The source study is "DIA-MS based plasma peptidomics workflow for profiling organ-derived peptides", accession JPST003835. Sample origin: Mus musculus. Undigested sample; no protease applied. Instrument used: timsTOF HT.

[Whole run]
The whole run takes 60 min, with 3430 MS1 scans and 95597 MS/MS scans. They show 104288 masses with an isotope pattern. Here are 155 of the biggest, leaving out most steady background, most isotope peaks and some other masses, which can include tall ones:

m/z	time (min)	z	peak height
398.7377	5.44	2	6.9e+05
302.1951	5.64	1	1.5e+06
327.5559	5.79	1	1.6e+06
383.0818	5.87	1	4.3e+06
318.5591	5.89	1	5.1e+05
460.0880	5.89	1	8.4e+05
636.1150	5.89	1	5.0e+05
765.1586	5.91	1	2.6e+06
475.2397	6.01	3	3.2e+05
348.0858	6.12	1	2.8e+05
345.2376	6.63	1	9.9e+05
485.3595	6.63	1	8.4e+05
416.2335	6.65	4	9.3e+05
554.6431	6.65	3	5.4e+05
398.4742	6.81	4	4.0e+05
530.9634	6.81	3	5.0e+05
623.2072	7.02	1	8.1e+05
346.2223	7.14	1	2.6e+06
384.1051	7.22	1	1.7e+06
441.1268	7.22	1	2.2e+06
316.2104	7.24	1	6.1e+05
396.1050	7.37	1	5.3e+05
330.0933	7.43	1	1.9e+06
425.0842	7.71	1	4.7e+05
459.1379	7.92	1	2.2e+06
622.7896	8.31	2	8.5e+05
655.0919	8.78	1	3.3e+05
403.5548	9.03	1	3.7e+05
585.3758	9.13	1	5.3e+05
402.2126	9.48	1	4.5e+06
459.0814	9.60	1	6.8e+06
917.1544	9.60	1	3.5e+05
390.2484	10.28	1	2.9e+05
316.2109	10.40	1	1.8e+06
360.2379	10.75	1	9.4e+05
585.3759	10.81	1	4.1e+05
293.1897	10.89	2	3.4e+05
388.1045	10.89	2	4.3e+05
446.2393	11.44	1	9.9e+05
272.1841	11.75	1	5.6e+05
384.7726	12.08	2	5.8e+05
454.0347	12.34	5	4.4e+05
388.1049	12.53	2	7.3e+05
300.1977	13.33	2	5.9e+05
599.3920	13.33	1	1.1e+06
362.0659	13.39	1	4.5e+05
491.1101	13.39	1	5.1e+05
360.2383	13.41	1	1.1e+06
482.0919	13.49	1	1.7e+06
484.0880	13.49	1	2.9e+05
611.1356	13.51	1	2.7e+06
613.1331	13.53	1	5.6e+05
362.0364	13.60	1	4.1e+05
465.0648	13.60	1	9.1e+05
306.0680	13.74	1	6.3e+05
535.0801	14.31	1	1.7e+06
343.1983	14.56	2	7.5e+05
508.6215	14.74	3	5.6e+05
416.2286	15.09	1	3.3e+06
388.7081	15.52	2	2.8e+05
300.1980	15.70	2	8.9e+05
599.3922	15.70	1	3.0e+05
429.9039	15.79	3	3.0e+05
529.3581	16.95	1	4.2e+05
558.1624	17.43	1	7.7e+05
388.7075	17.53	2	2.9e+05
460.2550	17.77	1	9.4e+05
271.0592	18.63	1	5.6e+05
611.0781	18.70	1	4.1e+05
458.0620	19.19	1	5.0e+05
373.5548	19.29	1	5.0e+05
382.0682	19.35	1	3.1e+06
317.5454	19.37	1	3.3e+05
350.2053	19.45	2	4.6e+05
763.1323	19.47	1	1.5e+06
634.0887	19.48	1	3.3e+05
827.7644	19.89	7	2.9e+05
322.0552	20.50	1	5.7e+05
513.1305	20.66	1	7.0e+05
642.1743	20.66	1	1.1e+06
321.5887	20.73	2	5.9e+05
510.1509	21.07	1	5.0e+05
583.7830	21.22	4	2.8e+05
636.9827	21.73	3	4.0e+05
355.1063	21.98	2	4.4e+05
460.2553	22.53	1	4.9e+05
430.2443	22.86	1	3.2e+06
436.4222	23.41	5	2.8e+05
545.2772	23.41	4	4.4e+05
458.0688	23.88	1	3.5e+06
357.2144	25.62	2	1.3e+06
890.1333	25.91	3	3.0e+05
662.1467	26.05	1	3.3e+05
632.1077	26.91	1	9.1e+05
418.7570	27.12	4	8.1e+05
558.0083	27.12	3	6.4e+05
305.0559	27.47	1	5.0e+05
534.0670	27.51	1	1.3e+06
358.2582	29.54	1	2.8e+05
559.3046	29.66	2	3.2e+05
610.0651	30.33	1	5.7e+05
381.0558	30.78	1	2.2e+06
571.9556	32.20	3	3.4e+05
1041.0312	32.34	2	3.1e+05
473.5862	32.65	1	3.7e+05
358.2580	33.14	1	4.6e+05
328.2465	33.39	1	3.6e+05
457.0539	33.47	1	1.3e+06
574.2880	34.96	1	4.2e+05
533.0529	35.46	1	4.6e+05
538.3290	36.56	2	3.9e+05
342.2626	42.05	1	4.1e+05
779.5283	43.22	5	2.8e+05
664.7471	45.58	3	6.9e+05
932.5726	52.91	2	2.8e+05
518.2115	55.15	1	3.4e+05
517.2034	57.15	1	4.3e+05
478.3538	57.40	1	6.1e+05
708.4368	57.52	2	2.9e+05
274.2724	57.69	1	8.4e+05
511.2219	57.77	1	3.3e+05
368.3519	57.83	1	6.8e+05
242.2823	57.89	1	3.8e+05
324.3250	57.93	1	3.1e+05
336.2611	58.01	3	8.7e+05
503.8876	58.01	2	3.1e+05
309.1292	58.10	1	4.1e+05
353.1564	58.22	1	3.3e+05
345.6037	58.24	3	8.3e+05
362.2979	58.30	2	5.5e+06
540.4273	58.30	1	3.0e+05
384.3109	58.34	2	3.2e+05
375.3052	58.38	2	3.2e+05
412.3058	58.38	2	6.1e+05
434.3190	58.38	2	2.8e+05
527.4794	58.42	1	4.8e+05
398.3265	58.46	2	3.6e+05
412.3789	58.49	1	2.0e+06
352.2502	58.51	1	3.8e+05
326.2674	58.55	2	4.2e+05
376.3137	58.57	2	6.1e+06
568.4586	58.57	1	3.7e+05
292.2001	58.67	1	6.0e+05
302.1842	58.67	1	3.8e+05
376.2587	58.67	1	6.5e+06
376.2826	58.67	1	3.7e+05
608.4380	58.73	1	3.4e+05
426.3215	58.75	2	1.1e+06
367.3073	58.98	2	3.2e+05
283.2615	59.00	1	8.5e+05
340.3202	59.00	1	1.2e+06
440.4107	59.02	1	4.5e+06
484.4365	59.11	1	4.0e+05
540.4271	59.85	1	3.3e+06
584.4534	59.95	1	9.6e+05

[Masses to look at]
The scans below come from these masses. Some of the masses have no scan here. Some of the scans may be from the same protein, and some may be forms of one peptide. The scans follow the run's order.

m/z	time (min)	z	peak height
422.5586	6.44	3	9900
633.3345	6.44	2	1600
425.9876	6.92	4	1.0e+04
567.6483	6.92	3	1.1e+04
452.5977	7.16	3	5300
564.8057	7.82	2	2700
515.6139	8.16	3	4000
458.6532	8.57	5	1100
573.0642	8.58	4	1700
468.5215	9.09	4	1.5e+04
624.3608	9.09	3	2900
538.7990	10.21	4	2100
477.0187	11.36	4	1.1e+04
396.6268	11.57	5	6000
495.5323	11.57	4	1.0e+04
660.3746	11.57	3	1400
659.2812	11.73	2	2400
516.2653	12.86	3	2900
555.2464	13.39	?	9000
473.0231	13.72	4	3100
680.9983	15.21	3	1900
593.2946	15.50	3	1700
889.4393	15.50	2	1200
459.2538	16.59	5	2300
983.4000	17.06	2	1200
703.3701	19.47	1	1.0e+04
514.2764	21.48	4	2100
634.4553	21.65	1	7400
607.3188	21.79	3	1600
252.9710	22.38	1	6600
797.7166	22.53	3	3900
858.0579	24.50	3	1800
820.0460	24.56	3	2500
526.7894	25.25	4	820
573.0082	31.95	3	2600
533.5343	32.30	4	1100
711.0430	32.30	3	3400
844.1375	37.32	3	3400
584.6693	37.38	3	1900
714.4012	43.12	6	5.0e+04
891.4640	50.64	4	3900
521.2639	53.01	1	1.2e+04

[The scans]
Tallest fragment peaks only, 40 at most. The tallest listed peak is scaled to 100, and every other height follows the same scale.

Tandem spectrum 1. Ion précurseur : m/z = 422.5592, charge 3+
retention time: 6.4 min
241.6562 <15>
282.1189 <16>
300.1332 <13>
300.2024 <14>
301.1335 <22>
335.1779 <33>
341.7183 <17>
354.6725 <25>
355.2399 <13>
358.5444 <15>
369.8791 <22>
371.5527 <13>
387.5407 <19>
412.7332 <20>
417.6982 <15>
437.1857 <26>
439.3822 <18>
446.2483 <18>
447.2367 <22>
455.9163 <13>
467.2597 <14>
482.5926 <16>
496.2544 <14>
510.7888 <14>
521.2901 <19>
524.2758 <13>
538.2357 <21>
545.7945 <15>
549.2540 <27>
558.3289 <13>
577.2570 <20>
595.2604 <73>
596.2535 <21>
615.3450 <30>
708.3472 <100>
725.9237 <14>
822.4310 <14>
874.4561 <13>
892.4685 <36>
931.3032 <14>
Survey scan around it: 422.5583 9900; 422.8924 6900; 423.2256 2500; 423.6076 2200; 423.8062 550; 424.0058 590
ID: SASKAILGTHSGH - confident, 99%
From: Receptor-type tyrosine-protein phosphatase-like N (Ptprn, Q60673)
Ions assigned:
708.3472: y7
595.2604: y6
892.4685: y9
437.1857: y4
354.6725: y7^2
538.2357: y5
577.2570: y6-H2O
282.1189: y3-H2O
545.7945: y11-NH3^2
510.7888: y10^2
874.4561: y9-H2O
300.1332: y3
558.3289: b6

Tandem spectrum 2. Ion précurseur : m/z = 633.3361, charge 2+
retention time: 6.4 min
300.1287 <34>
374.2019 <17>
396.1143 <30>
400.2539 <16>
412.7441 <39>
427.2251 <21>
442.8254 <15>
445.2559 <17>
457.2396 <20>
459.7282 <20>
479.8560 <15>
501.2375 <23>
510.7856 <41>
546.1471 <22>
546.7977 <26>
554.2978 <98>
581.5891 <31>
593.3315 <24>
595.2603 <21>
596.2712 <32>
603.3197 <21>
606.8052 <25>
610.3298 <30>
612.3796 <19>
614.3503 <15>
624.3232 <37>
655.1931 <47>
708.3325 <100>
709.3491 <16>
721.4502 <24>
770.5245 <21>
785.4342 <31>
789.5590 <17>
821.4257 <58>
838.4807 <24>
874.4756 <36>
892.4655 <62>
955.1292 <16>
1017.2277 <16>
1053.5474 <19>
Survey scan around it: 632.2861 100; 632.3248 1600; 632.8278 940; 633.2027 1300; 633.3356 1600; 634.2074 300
The same neutral mass as scan 1, in a different charge state and at about the same time. Recurring here: scan 1's y3, y6, y7, y9 and y10^2.
ID: SASKAILGTHSGH - confident, 99%
From: Receptor-type tyrosine-protein phosphatase-like N (Ptprn, Q60673)
Ions assigned:
708.3325: y7
554.2978: y11^2
892.4655: y9
821.4257: y8
510.7856: y10^2
624.3232: parent-H2O^2
300.1287: y3
546.7977: b12-H2O^2
427.2251: b5-H2O
595.2603: y6
374.2019: b4
400.2539: int. SKAI

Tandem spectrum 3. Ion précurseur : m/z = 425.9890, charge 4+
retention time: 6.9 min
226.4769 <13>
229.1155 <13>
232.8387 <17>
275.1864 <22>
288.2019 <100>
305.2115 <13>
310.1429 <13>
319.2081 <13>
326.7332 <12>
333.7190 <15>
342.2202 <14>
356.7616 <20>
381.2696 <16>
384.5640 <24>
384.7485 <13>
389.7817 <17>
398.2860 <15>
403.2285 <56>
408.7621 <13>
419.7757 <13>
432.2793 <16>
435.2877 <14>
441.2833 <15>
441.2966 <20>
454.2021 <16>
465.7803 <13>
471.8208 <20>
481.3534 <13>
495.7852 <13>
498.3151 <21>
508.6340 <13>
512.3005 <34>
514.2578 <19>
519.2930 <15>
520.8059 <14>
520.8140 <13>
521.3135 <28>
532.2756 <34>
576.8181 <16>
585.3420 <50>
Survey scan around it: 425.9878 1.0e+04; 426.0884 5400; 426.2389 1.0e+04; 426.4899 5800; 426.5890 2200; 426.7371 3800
ID: RIKKTIQGDEEDLR - probable, 90%
From: Alpha-soluble NSF attachment protein (Napa, Q9DB05)
Ions assigned:
288.2019: y2
403.2285: y3
585.3420: b10^2
532.2756: y4
512.3005: b9-NH3^2
514.2578: y4-H2O
576.8181: b10-NH3^2
398.2860: b3
520.8140: b9^2
305.2115: b5-H2O^2

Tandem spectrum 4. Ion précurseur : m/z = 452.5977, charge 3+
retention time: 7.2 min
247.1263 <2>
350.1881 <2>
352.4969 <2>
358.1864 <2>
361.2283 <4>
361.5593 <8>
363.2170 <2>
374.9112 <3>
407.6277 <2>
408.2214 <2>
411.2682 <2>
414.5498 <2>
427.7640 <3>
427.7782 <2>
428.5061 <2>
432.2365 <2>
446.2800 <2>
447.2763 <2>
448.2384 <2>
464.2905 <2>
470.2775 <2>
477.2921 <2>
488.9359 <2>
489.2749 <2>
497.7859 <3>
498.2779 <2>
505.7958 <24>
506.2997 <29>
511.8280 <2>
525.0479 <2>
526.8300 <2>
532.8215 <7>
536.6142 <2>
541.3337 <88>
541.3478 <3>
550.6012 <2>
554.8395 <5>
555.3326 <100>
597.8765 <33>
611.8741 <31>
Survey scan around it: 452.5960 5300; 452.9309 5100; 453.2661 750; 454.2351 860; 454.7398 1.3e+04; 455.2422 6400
ID: AERKIRQAGVID - likely, 80%
From: Cold shock domain-containing protein E1 (Csde1, Q91W50), if the peptide is right
Ions assigned:
555.3326: b10^2
611.8741: b11^2
506.2997: b9^2+i
505.7958: b9^2
247.1263: y2
477.2921: b8^2

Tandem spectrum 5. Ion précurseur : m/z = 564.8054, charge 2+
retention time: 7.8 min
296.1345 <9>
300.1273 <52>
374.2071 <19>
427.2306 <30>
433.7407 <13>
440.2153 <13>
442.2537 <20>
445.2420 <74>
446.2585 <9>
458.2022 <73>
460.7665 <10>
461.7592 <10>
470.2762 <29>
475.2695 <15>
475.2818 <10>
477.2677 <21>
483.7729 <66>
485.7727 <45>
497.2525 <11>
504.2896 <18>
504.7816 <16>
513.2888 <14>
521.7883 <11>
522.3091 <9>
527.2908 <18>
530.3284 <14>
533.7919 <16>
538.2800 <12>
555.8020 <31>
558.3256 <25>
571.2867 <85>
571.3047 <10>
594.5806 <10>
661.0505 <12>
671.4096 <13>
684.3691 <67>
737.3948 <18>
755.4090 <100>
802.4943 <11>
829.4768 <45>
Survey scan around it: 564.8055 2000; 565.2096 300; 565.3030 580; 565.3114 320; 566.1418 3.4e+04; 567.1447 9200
Compared with scan 1, the neutral mass is about 137.06 Da lighter. Recurring here: that scan's b6. Moved by the same mass, divided by the ion's charge: that scan's y4 to 300.1273 (y3 here), y6 to 458.2022 (y5 here), y7 to 571.2867 (y6 here), y9 to 755.4090 (y8 here), y10^2 to 442.2537 (y9^2 here).
ID: SASKAILGTHSG - confident, 99%
From: Receptor-type tyrosine-protein phosphatase-like N (Ptprn, Q60673)
Ions assigned:
755.4090: y8
571.2867: y6
445.2420: b5
458.2022: y5
684.3691: y7
483.7729: b10^2
300.1273: y3
485.7727: y10^2
829.4768: b9
555.8020: parent-H2O^2
427.2306: b5-H2O
558.3256: b6
442.2537: y9^2
374.2071: b4
737.3948: y8-H2O
527.2908: b11^2
530.3284: a6
671.4096: b7
433.7407: y9-NH3^2
296.1345: int. GTH

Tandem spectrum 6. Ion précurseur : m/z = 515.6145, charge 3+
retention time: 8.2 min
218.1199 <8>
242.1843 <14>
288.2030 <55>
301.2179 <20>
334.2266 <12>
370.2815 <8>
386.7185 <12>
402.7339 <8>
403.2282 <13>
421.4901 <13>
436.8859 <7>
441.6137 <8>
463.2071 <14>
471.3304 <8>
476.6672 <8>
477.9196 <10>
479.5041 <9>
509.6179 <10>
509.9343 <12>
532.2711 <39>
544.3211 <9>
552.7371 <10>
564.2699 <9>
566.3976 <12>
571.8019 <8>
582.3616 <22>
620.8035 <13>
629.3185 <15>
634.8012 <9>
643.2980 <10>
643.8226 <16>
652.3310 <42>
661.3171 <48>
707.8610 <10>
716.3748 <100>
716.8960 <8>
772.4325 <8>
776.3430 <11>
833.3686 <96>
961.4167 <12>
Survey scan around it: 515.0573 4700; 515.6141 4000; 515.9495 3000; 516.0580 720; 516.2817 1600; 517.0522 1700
Against scan 3, this peptide measures about 156.11 Da lighter. Recurring here: scan 3's y2, y3 and y4. Moved by the same mass: that scan's b3 to 242.1843 (b2 here).
ID: IKKTIQGDEEDLR - confident, 99%
From: Alpha-soluble NSF attachment protein (Napa, Q9DB05)
Ions assigned:
716.3748: y12^2
833.3686: y7
288.2030: y2
661.3171: y5
652.3310: y11^2
532.2711: y4
643.8226: y11-NH3^2
629.3185: b11^2
242.1843: b2
403.2282: y3
620.8035: b11-NH3^2
566.3976: b5-H2O
961.4167: y8
509.9343: parent-NH3^3
776.3430: y6
509.6179: parent-H2O^3
643.2980: y5-H2O
707.8610: y12-NH3^2
477.9196: y12^3
571.8019: b10^2
471.3304: b4
370.2815: b3

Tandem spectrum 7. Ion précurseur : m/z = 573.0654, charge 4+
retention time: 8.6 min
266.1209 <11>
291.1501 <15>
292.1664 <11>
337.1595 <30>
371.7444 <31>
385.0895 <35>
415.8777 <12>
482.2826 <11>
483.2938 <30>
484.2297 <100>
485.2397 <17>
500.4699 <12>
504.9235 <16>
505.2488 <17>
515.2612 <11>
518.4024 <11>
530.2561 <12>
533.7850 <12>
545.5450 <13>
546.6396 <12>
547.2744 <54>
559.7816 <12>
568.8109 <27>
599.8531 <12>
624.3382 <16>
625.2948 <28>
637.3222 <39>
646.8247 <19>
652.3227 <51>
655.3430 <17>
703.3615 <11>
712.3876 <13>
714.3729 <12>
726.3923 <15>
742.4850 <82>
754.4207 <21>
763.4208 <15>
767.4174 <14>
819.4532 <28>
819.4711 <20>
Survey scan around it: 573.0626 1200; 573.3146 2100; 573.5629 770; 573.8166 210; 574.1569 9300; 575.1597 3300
ID: HQAFPAPKSEPTQQPEKKKI - probable, 90%
From: Atlastin-1 (Atl1, Q8BH66)
Ions assigned:
484.2297: b4
742.4850: y6
547.2744: b10^2
652.3227: b6
637.3222: b12-H2O^2
371.7444: y6^2
483.2938: int. PEKK
337.1595: b3
568.8109: parent-NH3^4
819.4711: y14^2
291.1501: b5^2
546.6396: y14^3
266.1209: b2

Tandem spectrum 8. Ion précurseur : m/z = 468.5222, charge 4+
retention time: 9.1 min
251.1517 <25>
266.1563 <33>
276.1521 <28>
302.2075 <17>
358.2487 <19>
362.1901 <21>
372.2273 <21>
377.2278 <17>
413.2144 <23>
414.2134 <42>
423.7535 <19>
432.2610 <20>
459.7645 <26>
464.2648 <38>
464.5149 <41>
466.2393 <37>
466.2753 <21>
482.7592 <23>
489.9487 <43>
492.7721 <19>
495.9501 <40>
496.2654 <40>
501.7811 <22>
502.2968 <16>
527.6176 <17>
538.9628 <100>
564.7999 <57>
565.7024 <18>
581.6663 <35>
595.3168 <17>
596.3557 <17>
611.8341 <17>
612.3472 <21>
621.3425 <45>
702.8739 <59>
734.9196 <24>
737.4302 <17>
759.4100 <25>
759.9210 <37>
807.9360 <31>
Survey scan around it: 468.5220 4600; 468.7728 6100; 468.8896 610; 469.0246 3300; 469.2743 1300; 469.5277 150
ID: KKPLYLHLHQSLHKE - confident, 99%
From: Axin interactor, dorsalization-associated protein (Aida, Q8C4Q6)
Ions assigned:
538.9628: y13^3
702.8739: y11^2
564.7999: y9^2
621.3425: y10^2
414.2134: int. YLH
464.5149: parent-NH3^4+i
496.2654: y8^2
464.2648: parent-NH3^4
466.2393: int. LHQS
581.6663: y14^3
807.9360: y13^2
276.1521: y2
759.4100: y12^2
251.1517: int. LH
413.2144: y3
362.1901: y6-H2O^2
612.3472: y10-H2O^2
466.2753: int. SLHK
432.2610: b7-NH3^2
595.3168: y5-H2O
737.4302: int. PLYLHL

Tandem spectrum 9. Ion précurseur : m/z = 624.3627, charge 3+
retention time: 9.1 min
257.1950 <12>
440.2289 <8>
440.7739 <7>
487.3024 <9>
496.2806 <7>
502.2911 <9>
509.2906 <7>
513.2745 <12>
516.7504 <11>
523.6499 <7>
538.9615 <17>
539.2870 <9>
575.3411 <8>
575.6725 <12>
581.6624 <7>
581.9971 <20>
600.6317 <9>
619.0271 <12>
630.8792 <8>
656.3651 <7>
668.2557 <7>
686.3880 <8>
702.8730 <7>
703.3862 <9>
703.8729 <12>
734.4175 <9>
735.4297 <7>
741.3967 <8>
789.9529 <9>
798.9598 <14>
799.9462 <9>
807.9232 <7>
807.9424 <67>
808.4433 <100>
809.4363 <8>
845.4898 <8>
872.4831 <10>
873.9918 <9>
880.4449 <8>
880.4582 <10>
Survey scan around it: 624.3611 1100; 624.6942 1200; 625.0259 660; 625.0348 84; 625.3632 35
The same neutral mass as scan 8, at another charge and at about the same time. The peaks in common include scan 8's y11^2, y13^2, y13^3 and y14^3.
ID: KKPLYLHLHQSLHKE - probable, 90%
From: Axin interactor, dorsalization-associated protein (Aida, Q8C4Q6)
Ions assigned:
808.4433: y13^2+i
807.9424: y13^2
538.9615: y13^3
257.1950: b2
789.9529: b13-NH3^2
741.3967: y6
702.8730: y11^2
440.7739: b7^2
581.6624: y14^3

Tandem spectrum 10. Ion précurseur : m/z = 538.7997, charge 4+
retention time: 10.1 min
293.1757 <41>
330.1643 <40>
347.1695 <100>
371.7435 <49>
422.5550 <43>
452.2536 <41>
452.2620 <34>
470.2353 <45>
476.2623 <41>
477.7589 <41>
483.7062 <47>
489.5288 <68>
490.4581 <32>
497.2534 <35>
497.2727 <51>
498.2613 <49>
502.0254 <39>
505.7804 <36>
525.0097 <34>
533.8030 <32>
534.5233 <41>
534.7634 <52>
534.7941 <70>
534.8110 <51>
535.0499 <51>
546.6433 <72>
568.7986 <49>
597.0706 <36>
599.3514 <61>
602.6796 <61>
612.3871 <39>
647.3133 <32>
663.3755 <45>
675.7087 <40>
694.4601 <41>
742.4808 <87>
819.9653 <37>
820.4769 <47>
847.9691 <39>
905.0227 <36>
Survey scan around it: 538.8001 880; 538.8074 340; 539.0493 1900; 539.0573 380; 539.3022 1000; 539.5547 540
Against scan 7, this peptide measures about 137.06 Da lighter. The peaks in common include scan 7's y6, y6^2 and y14^3. Shifted by that mass: that scan's b4 to 347.1695 (b3 here).
ID: QAFPAPKSEPTQQPEKKKI - possible, 60%
From: Atlastin-1 (Atl1, Q8BH66), if the peptide is right
Ions assigned:
347.1695: b3
742.4808: y6
546.6433: y14^3
602.6796: y16^3
371.7435: y6^2
470.2353: b9-NH3^2
663.3755: y11^2
452.2536: y16^4
497.2534: b5-H2O

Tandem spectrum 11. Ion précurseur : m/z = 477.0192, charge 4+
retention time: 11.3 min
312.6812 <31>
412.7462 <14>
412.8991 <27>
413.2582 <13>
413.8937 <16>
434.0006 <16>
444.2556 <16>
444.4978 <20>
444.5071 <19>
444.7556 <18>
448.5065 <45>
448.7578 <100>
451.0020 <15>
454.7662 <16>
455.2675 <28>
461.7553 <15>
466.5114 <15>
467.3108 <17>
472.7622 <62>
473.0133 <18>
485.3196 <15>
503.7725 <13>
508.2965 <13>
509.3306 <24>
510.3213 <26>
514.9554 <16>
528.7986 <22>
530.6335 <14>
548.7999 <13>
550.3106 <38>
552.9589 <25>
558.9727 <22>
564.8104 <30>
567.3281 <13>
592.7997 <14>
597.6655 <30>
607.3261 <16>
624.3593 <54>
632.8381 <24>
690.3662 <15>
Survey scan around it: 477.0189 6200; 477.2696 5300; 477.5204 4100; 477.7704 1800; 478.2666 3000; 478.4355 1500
ID: TLRRPVSMWHPVRRN - possible, 60%
From: Synaptotagmin-12 (Syt12, Q920N7), if the peptide is right
Ions assigned:
472.7622: parent-NH3^4
624.3593: y5-NH3
312.6812: y5-NH3^2
510.3213: b4-NH3
509.3306: b4-H2O
632.8381: b10^2
473.0133: parent-NH3^4+i

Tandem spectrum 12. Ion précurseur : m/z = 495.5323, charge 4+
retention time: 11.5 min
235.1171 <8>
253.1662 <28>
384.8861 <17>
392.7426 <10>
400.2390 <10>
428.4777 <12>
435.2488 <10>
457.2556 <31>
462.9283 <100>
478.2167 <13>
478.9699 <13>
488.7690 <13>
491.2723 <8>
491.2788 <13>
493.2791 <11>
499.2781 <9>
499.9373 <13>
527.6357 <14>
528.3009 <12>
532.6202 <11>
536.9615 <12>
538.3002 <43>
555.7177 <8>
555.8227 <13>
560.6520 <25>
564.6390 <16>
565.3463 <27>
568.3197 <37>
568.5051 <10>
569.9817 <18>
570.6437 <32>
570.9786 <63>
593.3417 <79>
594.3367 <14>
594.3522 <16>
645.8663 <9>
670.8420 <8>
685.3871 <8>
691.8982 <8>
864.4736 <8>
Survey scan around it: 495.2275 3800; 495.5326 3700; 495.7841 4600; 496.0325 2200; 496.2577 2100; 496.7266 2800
ID: LRPPEPHPRDRSGLVPR - confident, 99%
From: Receptor-type tyrosine-protein phosphatase-like N (Ptprn, Q60673)
Ions assigned:
462.9283: y12^3
593.3417: b5
570.9786: y15^3+i
538.3002: y14^3
568.3197: y10-NH3^2
570.6437: y15^3
253.1662: b2-NH3
565.3463: a5
569.9817: b15^3
384.8861: y10^3
536.9615: b14^3
528.3009: y9^2
392.7426: y7^2
685.3871: y12-NH3^2
235.1171: int. PH
491.2723: parent-NH3^4

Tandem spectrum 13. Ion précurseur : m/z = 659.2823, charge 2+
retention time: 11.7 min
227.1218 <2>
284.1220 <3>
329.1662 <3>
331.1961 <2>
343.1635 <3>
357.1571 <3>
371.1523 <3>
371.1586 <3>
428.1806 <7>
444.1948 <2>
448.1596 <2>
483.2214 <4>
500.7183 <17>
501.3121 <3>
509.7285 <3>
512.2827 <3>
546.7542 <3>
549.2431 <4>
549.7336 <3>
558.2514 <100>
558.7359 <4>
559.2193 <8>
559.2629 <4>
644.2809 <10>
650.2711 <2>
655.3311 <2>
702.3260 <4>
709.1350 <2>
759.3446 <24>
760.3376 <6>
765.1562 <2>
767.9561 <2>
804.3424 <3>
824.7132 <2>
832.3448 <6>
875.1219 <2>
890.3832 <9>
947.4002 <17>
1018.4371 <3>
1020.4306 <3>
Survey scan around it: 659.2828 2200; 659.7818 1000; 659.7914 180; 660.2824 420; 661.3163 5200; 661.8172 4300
ID: SDPAGMGGTYQHP - confident, 99%
From: Synaptogyrin-1 (Syngr1, O55100)
Ions assigned:
558.2514: y11^2
759.3446: y7
947.4002: y9
500.7183: y10-H2O^2
890.3832: y8
559.2193: b6
428.1806: b5
702.3260: y6
549.2431: y11-H2O^2
549.7336: y11-NH3^2
509.7285: y10^2
1018.4371: y10
343.1635: a4
371.1586: b4
357.1571: int. PAGM
650.2711: parent-H2O^2

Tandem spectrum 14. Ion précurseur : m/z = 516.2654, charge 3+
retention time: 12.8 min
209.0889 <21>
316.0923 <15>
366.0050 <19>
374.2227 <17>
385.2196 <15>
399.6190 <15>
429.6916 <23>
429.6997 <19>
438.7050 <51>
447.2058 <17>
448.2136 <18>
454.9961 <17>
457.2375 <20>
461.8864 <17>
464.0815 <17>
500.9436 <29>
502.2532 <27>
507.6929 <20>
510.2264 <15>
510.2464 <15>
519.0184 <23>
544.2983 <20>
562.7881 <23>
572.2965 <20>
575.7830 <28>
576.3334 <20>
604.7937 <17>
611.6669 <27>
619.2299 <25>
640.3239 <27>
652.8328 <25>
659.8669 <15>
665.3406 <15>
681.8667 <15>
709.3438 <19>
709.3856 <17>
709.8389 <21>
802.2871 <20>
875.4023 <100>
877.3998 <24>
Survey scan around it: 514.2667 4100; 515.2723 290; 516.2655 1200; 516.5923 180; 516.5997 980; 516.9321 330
ID: KNGPFKPNYYRY - confident, 99%
From: Putative adenosylhomocysteinase 3 (Ahcyl2, Q68FL4) (or a close relative)
Ions assigned:
875.4023: y6
575.7830: y8^2
502.2532: y7^2
652.8328: y10^2
429.6916: y6-NH3^2
709.8389: y11^2
544.2983: b5
385.2196: b7^2

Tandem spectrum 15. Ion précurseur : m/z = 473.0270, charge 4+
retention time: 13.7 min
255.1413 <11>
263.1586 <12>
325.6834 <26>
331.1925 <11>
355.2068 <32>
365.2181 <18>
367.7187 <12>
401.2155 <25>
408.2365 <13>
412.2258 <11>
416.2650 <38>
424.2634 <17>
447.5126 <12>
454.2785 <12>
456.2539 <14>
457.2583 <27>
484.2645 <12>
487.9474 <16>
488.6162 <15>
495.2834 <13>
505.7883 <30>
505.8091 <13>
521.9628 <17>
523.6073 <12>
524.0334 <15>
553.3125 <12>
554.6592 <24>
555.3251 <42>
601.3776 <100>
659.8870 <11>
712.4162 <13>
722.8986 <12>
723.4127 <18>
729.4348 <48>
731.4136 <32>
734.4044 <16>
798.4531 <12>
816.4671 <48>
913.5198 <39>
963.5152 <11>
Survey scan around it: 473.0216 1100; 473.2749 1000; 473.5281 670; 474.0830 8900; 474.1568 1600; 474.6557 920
ID: SKTKVGQSQNKSKVKIE - likely, 65%
From: Coiled-coil domain-containing protein 7A (Ccdc7a, Q9D541), if the peptide is right
Ions assigned:
601.3776: b6
729.4348: b7
816.4671: b8
416.2650: y7^2
365.2181: b7^2
712.4162: b7-NH3
798.4531: b8-H2O
722.8986: y13^2

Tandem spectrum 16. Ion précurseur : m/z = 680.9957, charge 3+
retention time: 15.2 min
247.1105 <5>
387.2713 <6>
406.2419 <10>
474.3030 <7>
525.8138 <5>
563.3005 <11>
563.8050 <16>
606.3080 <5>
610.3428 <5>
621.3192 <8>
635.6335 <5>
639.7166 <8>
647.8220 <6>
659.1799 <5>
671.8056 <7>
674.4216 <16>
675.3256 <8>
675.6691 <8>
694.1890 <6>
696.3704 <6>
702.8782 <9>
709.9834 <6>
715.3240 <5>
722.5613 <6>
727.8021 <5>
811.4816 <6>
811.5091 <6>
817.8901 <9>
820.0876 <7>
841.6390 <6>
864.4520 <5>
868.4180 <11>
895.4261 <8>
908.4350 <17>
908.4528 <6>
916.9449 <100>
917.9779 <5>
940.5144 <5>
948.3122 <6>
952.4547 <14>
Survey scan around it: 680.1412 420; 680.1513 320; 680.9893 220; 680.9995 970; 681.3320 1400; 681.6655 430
ID: HAPTGSYSDGQEHSISLVR - confident, 99%
From: Laminin subunit alpha-1 (Lama1, P19137)
Ions assigned:
916.9449: y17^2
908.4350: y17-NH3^2
674.4216: y6
952.4547: y18^2
868.4180: y16^2
563.3005: y10^2
406.2419: y7^2
817.8901: y15^2
675.3256: parent-NH3^3
474.3030: y4
811.4816: y7
387.2713: y3
727.8021: b14^2
940.5144: y8

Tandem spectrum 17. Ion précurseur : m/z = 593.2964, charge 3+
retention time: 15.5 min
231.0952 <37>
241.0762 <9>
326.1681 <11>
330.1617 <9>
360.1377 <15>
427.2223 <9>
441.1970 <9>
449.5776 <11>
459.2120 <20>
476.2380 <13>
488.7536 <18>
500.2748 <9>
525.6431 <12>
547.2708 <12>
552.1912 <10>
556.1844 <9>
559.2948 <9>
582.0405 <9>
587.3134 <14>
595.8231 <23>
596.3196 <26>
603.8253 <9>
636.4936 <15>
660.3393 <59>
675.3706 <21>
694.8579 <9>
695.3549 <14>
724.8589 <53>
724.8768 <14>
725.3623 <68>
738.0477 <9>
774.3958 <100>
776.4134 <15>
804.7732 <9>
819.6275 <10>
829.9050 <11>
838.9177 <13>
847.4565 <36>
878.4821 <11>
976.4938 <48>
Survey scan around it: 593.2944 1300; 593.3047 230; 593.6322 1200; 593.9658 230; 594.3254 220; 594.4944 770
ID: TEVEETIEATKAEEAK - confident, 99%
From: Neurofilament light polypeptide (Nefl, P08551)
Ions assigned:
774.3958: y14^2
725.3623: y13^2+i
660.3393: y12^2
724.8589: y13^2
976.4938: y9
231.0952: b2
847.4565: y8
596.3196: y11^2+i
595.8231: y11^2
675.3706: y6
459.2120: b4
488.7536: y9^2
776.4134: y7
587.3134: y11-NH3^2
476.2380: y4
838.9177: y15^2
547.2708: y5
829.9050: y15-H2O^2
330.1617: b3
441.1970: b4-H2O

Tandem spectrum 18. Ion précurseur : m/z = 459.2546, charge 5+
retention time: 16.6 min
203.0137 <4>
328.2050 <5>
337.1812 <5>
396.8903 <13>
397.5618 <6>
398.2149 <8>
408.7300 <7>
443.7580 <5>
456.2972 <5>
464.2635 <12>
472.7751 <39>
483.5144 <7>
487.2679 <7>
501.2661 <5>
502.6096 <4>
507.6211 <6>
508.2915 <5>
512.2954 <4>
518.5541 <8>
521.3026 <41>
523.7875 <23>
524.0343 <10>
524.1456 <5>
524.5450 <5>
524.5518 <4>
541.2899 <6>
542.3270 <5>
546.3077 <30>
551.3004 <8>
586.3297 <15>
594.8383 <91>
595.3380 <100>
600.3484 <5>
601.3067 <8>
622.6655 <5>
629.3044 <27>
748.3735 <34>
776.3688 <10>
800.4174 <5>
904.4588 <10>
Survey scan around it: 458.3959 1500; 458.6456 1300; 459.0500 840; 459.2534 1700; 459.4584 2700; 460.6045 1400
ID: SLPRGSSSGFKPFKSGPPRRF - probable, 90%
From: SAFB-like transcription modulator (Sltm, Q8CH25)
Ions assigned:
595.3380: y10^2+i
594.8383: y10^2
472.7751: y8^2
546.3077: y9^2
586.3297: y10-NH3^2
396.8903: y10^3
464.2635: y8-NH3^2
398.2149: int. PRGS
408.7300: y7^2
507.6211: y13^3

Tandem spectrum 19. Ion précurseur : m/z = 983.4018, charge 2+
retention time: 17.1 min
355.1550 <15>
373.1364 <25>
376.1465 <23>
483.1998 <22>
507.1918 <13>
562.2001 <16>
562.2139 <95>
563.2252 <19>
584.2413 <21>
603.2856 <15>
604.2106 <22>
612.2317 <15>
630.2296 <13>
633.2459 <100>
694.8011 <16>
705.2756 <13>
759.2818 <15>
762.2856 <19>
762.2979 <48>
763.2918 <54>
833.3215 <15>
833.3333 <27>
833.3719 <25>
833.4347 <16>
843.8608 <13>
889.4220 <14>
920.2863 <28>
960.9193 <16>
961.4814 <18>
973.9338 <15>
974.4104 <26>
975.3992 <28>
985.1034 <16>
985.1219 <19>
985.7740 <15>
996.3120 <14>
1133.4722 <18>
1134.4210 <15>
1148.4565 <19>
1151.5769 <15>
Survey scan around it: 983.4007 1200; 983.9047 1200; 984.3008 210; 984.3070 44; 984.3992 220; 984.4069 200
ID: LWTSDTQGDEAEAGEGGEN - probable, 90%
From: 14-3-3 protein zeta/delta (Ywhaz, P63101)
Ions assigned:
633.2459: y7
562.2139: y6
974.4104: parent-H2O^2
373.1364: int. GDEA
376.1465: y4
762.2856: y8
1133.4722: b10
603.2856: b5
833.3215: y9
1134.4210: y12
889.4220: b8

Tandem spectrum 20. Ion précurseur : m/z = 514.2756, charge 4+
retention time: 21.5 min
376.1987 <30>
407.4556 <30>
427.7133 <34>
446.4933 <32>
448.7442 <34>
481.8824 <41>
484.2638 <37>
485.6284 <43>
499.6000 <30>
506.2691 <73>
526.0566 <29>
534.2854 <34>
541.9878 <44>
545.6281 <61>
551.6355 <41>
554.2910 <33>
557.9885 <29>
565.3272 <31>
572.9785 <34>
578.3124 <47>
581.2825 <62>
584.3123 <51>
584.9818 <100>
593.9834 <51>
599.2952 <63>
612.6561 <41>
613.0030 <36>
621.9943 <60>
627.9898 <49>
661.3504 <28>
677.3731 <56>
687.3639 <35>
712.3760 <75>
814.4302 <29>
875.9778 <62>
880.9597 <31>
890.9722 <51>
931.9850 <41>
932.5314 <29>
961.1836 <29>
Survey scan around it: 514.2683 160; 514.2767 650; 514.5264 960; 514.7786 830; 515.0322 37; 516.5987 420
ID: EQRANLTFSKGGSRFVTVG - possible, 60%
From: UAP56-interacting factor (Fyttd1, Q91Z49), if the peptide is right
Ions assigned:
712.3760: b6
599.2952: b5
581.2825: b5-H2O
931.9850: b17-NH3^2
880.9597: b16-H2O^2

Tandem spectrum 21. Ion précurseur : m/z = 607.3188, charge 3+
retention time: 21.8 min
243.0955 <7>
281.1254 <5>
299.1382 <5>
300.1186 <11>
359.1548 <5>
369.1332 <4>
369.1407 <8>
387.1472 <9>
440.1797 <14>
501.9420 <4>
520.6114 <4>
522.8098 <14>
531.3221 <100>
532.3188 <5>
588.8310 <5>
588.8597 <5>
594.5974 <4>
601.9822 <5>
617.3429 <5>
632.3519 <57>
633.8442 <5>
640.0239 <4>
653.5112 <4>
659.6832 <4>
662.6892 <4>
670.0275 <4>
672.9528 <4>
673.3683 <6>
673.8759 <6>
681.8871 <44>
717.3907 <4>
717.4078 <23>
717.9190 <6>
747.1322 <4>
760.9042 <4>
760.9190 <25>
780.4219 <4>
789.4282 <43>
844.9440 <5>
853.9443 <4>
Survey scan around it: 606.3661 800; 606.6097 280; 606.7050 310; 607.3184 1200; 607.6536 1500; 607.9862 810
ID: [+42.0106]-AEGSAVSDPQHAARLLR - confident, 99%
From: Gigaxonin (Gan, Q8CA72)
Ions assigned:
531.3221: y9^2
632.3519: y11^2
681.8871: y12^2
789.4282: y15^2
760.9190: y14^2
717.4078: y13^2
522.8098: y9-NH3^2
440.1797: b5-H2O
300.1186: b3
387.1472: b4
369.1407: b4-H2O
243.0955: b2
673.8759: y12-NH3^2+i
673.3683: y12-NH3^2
844.9440: y16-H2O^2
359.1548: a4
588.8310: y10^2
780.4219: y15-H2O^2
853.9443: y16^2

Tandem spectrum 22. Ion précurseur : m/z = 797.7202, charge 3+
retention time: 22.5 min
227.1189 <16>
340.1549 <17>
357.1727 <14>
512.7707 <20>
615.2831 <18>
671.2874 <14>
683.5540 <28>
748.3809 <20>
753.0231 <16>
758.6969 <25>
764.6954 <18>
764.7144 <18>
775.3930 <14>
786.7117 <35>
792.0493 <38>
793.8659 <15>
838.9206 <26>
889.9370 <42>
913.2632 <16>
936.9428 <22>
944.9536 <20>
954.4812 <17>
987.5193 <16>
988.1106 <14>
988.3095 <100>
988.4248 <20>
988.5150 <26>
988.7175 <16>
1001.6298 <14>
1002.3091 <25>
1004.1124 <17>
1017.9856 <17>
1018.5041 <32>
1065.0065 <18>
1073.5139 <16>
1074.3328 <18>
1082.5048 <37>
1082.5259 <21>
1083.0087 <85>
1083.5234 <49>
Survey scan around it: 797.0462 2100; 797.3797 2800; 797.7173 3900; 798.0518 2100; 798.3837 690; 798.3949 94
ID: VQEEQTEVEETIEATKAEEAK - possible, 60%
From: Neurofilament light polypeptide (Nefl, P08551), if the peptide is right
Ions assigned:
1083.0087: y19^2+i
792.0493: parent-NH3^3
1082.5048: y19^2
838.9206: y15^2
944.9536: y17-NH3^2
764.6954: y20^3
1017.9856: y18^2
340.1549: b3-NH3
1073.5139: y19-H2O^2
357.1727: b3

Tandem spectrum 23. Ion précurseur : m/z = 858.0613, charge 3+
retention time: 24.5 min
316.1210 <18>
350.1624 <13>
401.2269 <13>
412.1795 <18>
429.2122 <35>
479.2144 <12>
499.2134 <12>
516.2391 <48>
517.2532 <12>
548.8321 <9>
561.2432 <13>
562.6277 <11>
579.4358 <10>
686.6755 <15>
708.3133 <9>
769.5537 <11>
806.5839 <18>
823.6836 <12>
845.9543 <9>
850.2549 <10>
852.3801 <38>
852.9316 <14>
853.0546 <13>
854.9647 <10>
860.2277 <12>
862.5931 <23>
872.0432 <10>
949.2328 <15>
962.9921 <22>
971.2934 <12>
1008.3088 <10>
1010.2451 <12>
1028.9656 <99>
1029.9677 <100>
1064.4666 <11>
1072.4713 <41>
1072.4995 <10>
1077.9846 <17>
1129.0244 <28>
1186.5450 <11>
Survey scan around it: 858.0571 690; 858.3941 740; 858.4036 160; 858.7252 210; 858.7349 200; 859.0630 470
ID: NSNLSPGTSDTKDLMGNIEQNEHA - possible, 60%
From: Macrophage mannose receptor 1 (Mrc1, Q61830), if the peptide is right
Ions assigned:
1028.9656: y19^2
516.2391: b5
1072.4713: y20^2
852.3801: parent-NH3^3
429.2122: b4
1129.0244: y21^2
316.1210: b3
412.1795: b4-NH3
499.2134: b5-NH3

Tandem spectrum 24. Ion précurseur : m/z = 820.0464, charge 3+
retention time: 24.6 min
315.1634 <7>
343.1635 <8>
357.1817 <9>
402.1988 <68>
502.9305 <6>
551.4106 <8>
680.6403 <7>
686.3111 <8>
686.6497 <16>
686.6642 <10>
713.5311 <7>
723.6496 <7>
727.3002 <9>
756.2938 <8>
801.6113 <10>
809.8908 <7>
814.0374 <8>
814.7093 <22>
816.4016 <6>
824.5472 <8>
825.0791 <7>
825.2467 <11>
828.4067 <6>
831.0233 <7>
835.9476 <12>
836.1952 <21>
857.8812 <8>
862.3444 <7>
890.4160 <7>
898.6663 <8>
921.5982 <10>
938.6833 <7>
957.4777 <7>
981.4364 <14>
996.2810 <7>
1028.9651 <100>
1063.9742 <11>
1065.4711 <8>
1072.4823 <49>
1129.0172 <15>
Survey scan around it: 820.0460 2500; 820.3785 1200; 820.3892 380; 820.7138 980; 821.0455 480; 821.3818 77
ID: SNLSPGTSDTKDLMGNIEQNEHA - possible, 60%
From: Macrophage mannose receptor 1 (Mrc1, Q61830), if the peptide is right
Ions assigned:
1028.9651: y19^2
402.1988: b4
1072.4823: y20^2
1129.0172: y21^2
1063.9742: y20-NH3^2
727.3002: y6
814.0374: parent-H2O^3
857.8812: y15^2
343.1635: int. SPGT
315.1634: b3

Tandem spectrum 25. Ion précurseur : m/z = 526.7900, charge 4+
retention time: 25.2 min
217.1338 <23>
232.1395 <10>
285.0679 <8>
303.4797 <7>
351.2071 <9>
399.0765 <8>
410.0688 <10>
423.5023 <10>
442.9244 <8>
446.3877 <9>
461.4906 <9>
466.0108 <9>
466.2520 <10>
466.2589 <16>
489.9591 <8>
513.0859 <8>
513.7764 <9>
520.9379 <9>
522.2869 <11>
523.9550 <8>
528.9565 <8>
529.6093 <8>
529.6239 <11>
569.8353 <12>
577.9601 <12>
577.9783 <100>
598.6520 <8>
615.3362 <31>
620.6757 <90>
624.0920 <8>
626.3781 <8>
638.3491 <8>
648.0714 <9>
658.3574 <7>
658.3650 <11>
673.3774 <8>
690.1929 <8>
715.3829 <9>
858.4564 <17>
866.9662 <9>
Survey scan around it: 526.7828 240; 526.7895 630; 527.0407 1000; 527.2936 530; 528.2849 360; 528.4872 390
ID: MIKFEEAVIARDRALEGR - probable, 90%
From: Trafficking protein particle complex subunit 5 (Trappc5, Q9CQA1)
Ions assigned:
577.9783: y15^3
620.6757: y16^3
217.1338: a2
569.8353: y10-H2O^2
522.2869: y9^2
658.3650: y17^3
232.1395: y2
351.2071: y6^2
513.7764: y9-NH3^2
442.9244: y12^3
528.9565: y14^3

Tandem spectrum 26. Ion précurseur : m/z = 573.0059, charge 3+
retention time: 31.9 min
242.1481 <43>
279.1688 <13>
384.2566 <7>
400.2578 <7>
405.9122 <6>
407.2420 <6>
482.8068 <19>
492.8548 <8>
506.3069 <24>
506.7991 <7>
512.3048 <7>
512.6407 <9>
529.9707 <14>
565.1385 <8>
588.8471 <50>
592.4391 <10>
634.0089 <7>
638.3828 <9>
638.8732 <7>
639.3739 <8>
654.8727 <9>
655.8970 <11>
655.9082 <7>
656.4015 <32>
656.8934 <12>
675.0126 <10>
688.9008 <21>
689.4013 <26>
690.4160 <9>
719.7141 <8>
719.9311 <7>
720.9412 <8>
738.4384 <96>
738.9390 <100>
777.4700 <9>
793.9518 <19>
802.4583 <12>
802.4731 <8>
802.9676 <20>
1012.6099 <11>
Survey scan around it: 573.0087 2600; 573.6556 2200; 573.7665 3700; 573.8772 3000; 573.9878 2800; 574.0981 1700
ID: LQVTVPDKKKVAMLF - confident, 99%
From: Immunoglobulin-like domain-containing receptor 2 (Ildr2, B5TVM2)
Ions assigned:
738.9390: y13^2+i
738.4384: y13^2
588.8471: y10^2
242.1481: b2
689.4013: y12^2+i
688.9008: y12^2
793.9518: y14-NH3^2
482.8068: y8^2
279.1688: y2
802.4583: y14^2
638.3828: b6
719.9311: b13^2

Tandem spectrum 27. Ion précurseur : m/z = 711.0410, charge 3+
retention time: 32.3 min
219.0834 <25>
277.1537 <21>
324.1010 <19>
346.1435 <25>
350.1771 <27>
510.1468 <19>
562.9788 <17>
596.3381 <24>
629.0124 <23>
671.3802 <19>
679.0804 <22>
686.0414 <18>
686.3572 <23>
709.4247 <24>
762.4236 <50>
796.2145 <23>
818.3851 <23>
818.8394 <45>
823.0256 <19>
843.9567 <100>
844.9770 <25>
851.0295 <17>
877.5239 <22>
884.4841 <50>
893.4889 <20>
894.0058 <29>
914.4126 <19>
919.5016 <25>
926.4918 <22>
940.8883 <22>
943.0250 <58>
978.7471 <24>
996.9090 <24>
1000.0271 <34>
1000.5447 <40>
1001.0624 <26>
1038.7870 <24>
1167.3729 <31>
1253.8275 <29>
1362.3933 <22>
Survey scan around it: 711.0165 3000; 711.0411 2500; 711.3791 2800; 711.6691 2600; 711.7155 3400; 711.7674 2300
ID: MDVVYALKRQGRTLYGFGG - probable, 90%
From: Histone H4 (H4c1, P62806)
Ions assigned:
843.9567: y15^2
943.0250: y17^2
884.4841: y16-H2O^2
762.4236: y14^2
1000.5447: y18^2
1000.0271: b17^2
219.0834: a2
346.1435: b3
926.4918: b16^2
893.4889: y16^2

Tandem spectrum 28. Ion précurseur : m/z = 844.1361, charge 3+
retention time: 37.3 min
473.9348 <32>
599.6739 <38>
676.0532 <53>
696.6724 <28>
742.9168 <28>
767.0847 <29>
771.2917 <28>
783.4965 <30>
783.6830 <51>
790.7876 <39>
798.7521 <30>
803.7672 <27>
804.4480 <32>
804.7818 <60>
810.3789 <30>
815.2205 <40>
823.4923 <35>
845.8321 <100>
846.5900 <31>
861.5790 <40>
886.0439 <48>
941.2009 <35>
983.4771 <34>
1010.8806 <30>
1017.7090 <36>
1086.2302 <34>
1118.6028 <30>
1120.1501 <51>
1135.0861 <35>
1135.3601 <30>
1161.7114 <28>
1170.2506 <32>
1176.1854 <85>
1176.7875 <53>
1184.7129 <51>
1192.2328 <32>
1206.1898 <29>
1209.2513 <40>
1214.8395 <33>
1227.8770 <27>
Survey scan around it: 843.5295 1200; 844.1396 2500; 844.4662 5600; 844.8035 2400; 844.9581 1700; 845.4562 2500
ID: unknown

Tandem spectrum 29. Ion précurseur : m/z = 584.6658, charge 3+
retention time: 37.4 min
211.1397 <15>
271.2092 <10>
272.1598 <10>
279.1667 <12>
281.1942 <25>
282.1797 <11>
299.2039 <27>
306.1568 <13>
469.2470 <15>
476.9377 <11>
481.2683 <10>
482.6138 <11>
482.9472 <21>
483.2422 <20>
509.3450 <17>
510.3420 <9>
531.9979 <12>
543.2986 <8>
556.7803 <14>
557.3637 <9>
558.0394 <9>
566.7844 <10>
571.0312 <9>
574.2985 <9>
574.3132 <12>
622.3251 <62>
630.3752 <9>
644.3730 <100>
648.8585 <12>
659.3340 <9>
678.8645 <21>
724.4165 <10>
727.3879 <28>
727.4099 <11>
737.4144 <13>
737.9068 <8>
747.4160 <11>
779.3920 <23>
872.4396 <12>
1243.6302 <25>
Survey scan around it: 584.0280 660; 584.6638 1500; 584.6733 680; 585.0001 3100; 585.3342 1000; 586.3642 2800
ID: KAVPLPMTVRGHWFL - probable, 90%
From: Phytanoyl-CoA hydroxylase-interacting protein (Phyhip, Q8K0S0) (or a close relative)
Ions assigned:
644.3730: b12^2
622.3251: y10^2
727.3879: y12^2
299.2039: b3
1243.6302: y10
281.1942: b3-H2O
678.8645: y11^2
509.3450: b5
737.4144: b13^2
279.1667: y2
282.1797: b3-NH3
271.2092: a3
659.3340: y5

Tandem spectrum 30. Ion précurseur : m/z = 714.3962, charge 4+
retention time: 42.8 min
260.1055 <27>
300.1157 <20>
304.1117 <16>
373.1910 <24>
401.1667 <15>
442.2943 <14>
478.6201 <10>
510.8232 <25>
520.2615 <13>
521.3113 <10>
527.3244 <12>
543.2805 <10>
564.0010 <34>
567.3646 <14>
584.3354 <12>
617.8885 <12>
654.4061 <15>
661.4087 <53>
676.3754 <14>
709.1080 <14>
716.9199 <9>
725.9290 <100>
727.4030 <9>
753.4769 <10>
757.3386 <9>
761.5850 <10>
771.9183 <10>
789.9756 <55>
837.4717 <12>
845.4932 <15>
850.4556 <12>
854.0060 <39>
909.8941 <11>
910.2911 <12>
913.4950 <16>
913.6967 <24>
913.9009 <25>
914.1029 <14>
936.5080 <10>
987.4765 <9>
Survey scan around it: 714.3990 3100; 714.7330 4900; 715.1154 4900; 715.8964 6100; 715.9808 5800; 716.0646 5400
ID: not identified

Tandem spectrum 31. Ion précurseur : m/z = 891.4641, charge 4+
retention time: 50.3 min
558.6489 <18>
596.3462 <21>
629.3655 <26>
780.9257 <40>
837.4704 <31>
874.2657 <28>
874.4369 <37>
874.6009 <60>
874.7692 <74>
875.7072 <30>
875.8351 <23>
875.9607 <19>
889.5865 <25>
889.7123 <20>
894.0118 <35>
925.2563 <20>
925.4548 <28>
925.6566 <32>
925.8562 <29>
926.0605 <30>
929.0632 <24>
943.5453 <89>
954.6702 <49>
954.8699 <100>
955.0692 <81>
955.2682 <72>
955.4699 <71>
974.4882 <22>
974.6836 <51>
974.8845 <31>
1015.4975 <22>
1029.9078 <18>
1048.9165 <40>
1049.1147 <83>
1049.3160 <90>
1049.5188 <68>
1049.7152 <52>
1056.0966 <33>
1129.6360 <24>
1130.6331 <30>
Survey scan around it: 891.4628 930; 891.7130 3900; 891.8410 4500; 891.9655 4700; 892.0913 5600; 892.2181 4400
ID: no reliable match

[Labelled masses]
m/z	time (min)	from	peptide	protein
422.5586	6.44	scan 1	SASKAILGTHSGH	Ptprn
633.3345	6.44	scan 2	SASKAILGTHSGH	Ptprn
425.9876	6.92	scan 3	RIKKTIQGDEEDLR	Napa
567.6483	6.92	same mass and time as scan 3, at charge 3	RIKKTIQGDEEDLR	Napa
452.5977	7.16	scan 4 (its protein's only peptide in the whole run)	AERKIRQAGVID (uncertain)	Csde1, if the peptide is right (rests on one peptide)
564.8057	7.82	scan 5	SASKAILGTHSG	Ptprn
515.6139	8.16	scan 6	IKKTIQGDEEDLR	Napa
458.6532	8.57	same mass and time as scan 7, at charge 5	HQAFPAPKSEPTQQPEKKKI	Atl1
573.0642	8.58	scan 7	HQAFPAPKSEPTQQPEKKKI	Atl1
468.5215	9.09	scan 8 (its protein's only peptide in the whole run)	KKPLYLHLHQSLHKE	Aida (rests on one peptide)
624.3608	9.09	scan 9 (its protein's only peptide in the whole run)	KKPLYLHLHQSLHKE	Aida (rests on one peptide)
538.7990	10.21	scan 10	QAFPAPKSEPTQQPEKKKI (uncertain)	Atl1, if the peptide is right
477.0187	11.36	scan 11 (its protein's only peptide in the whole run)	TLRRPVSMWHPVRRN (uncertain)	Syt12, if the peptide is right (rests on one peptide)
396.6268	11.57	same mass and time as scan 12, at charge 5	LRPPEPHPRDRSGLVPR	Ptprn
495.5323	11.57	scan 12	LRPPEPHPRDRSGLVPR	Ptprn
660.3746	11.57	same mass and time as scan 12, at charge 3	LRPPEPHPRDRSGLVPR	Ptprn
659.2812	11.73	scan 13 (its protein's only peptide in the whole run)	SDPAGMGGTYQHP	Syngr1 (rests on one peptide)
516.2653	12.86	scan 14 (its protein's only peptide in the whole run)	KNGPFKPNYYRY	Ahcyl2 (or a close relative) (rests on one peptide)
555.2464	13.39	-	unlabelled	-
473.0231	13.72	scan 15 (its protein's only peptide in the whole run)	SKTKVGQSQNKSKVKIE (uncertain)	Ccdc7a, if the peptide is right (rests on one peptide)
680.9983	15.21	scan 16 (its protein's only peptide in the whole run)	HAPTGSYSDGQEHSISLVR	Lama1 (rests on one peptide)
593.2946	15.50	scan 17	TEVEETIEATKAEEAK	Nefl
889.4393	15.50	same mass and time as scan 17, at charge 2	TEVEETIEATKAEEAK	Nefl
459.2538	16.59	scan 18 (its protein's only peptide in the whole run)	SLPRGSSSGFKPFKSGPPRRF	Sltm (rests on one peptide)
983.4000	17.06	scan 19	LWTSDTQGDEAEAGEGGEN	Ywhaz
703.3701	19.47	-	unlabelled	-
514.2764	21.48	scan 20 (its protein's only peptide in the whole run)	EQRANLTFSKGGSRFVTVG (uncertain)	Fyttd1, if the peptide is right (rests on one peptide)
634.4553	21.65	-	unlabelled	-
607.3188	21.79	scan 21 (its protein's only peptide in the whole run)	[+42.0106]-AEGSAVSDPQHAARLLR	Gan (rests on one peptide)
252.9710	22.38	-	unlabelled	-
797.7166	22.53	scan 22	VQEEQTEVEETIEATKAEEAK (uncertain)	Nefl, if the peptide is right
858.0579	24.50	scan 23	NSNLSPGTSDTKDLMGNIEQNEHA (uncertain)	Mrc1, if the peptide is right
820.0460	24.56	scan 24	SNLSPGTSDTKDLMGNIEQNEHA (uncertain)	Mrc1, if the peptide is right
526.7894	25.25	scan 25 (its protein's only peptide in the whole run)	MIKFEEAVIARDRALEGR	Trappc5 (rests on one peptide)
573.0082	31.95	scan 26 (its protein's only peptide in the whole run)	LQVTVPDKKKVAMLF	Ildr2 (rests on one peptide)
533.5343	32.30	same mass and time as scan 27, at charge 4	MDVVYALKRQGRTLYGFGG	H4c1
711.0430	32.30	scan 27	MDVVYALKRQGRTLYGFGG	H4c1
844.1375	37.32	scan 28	unlabelled	-
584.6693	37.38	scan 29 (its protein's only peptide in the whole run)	KAVPLPMTVRGHWFL	Phyhip (or a close relative) (rests on one peptide)
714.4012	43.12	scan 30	unlabelled	-
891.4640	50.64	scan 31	unlabelled	-
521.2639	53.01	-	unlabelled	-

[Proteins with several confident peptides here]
- Scans 1, 2, 5 and 12: 3 peptides of Receptor-type tyrosine-protein phosphatase-like N (Ptprn, Q60673). These scans cover residues 119-135 and 247-259 of its 979 residues.
- Scans 3 and 6: 2 peptides of Alpha-soluble NSF attachment protein (Napa, Q9DB05). These scans cover residues 282-295 of its 295 residues.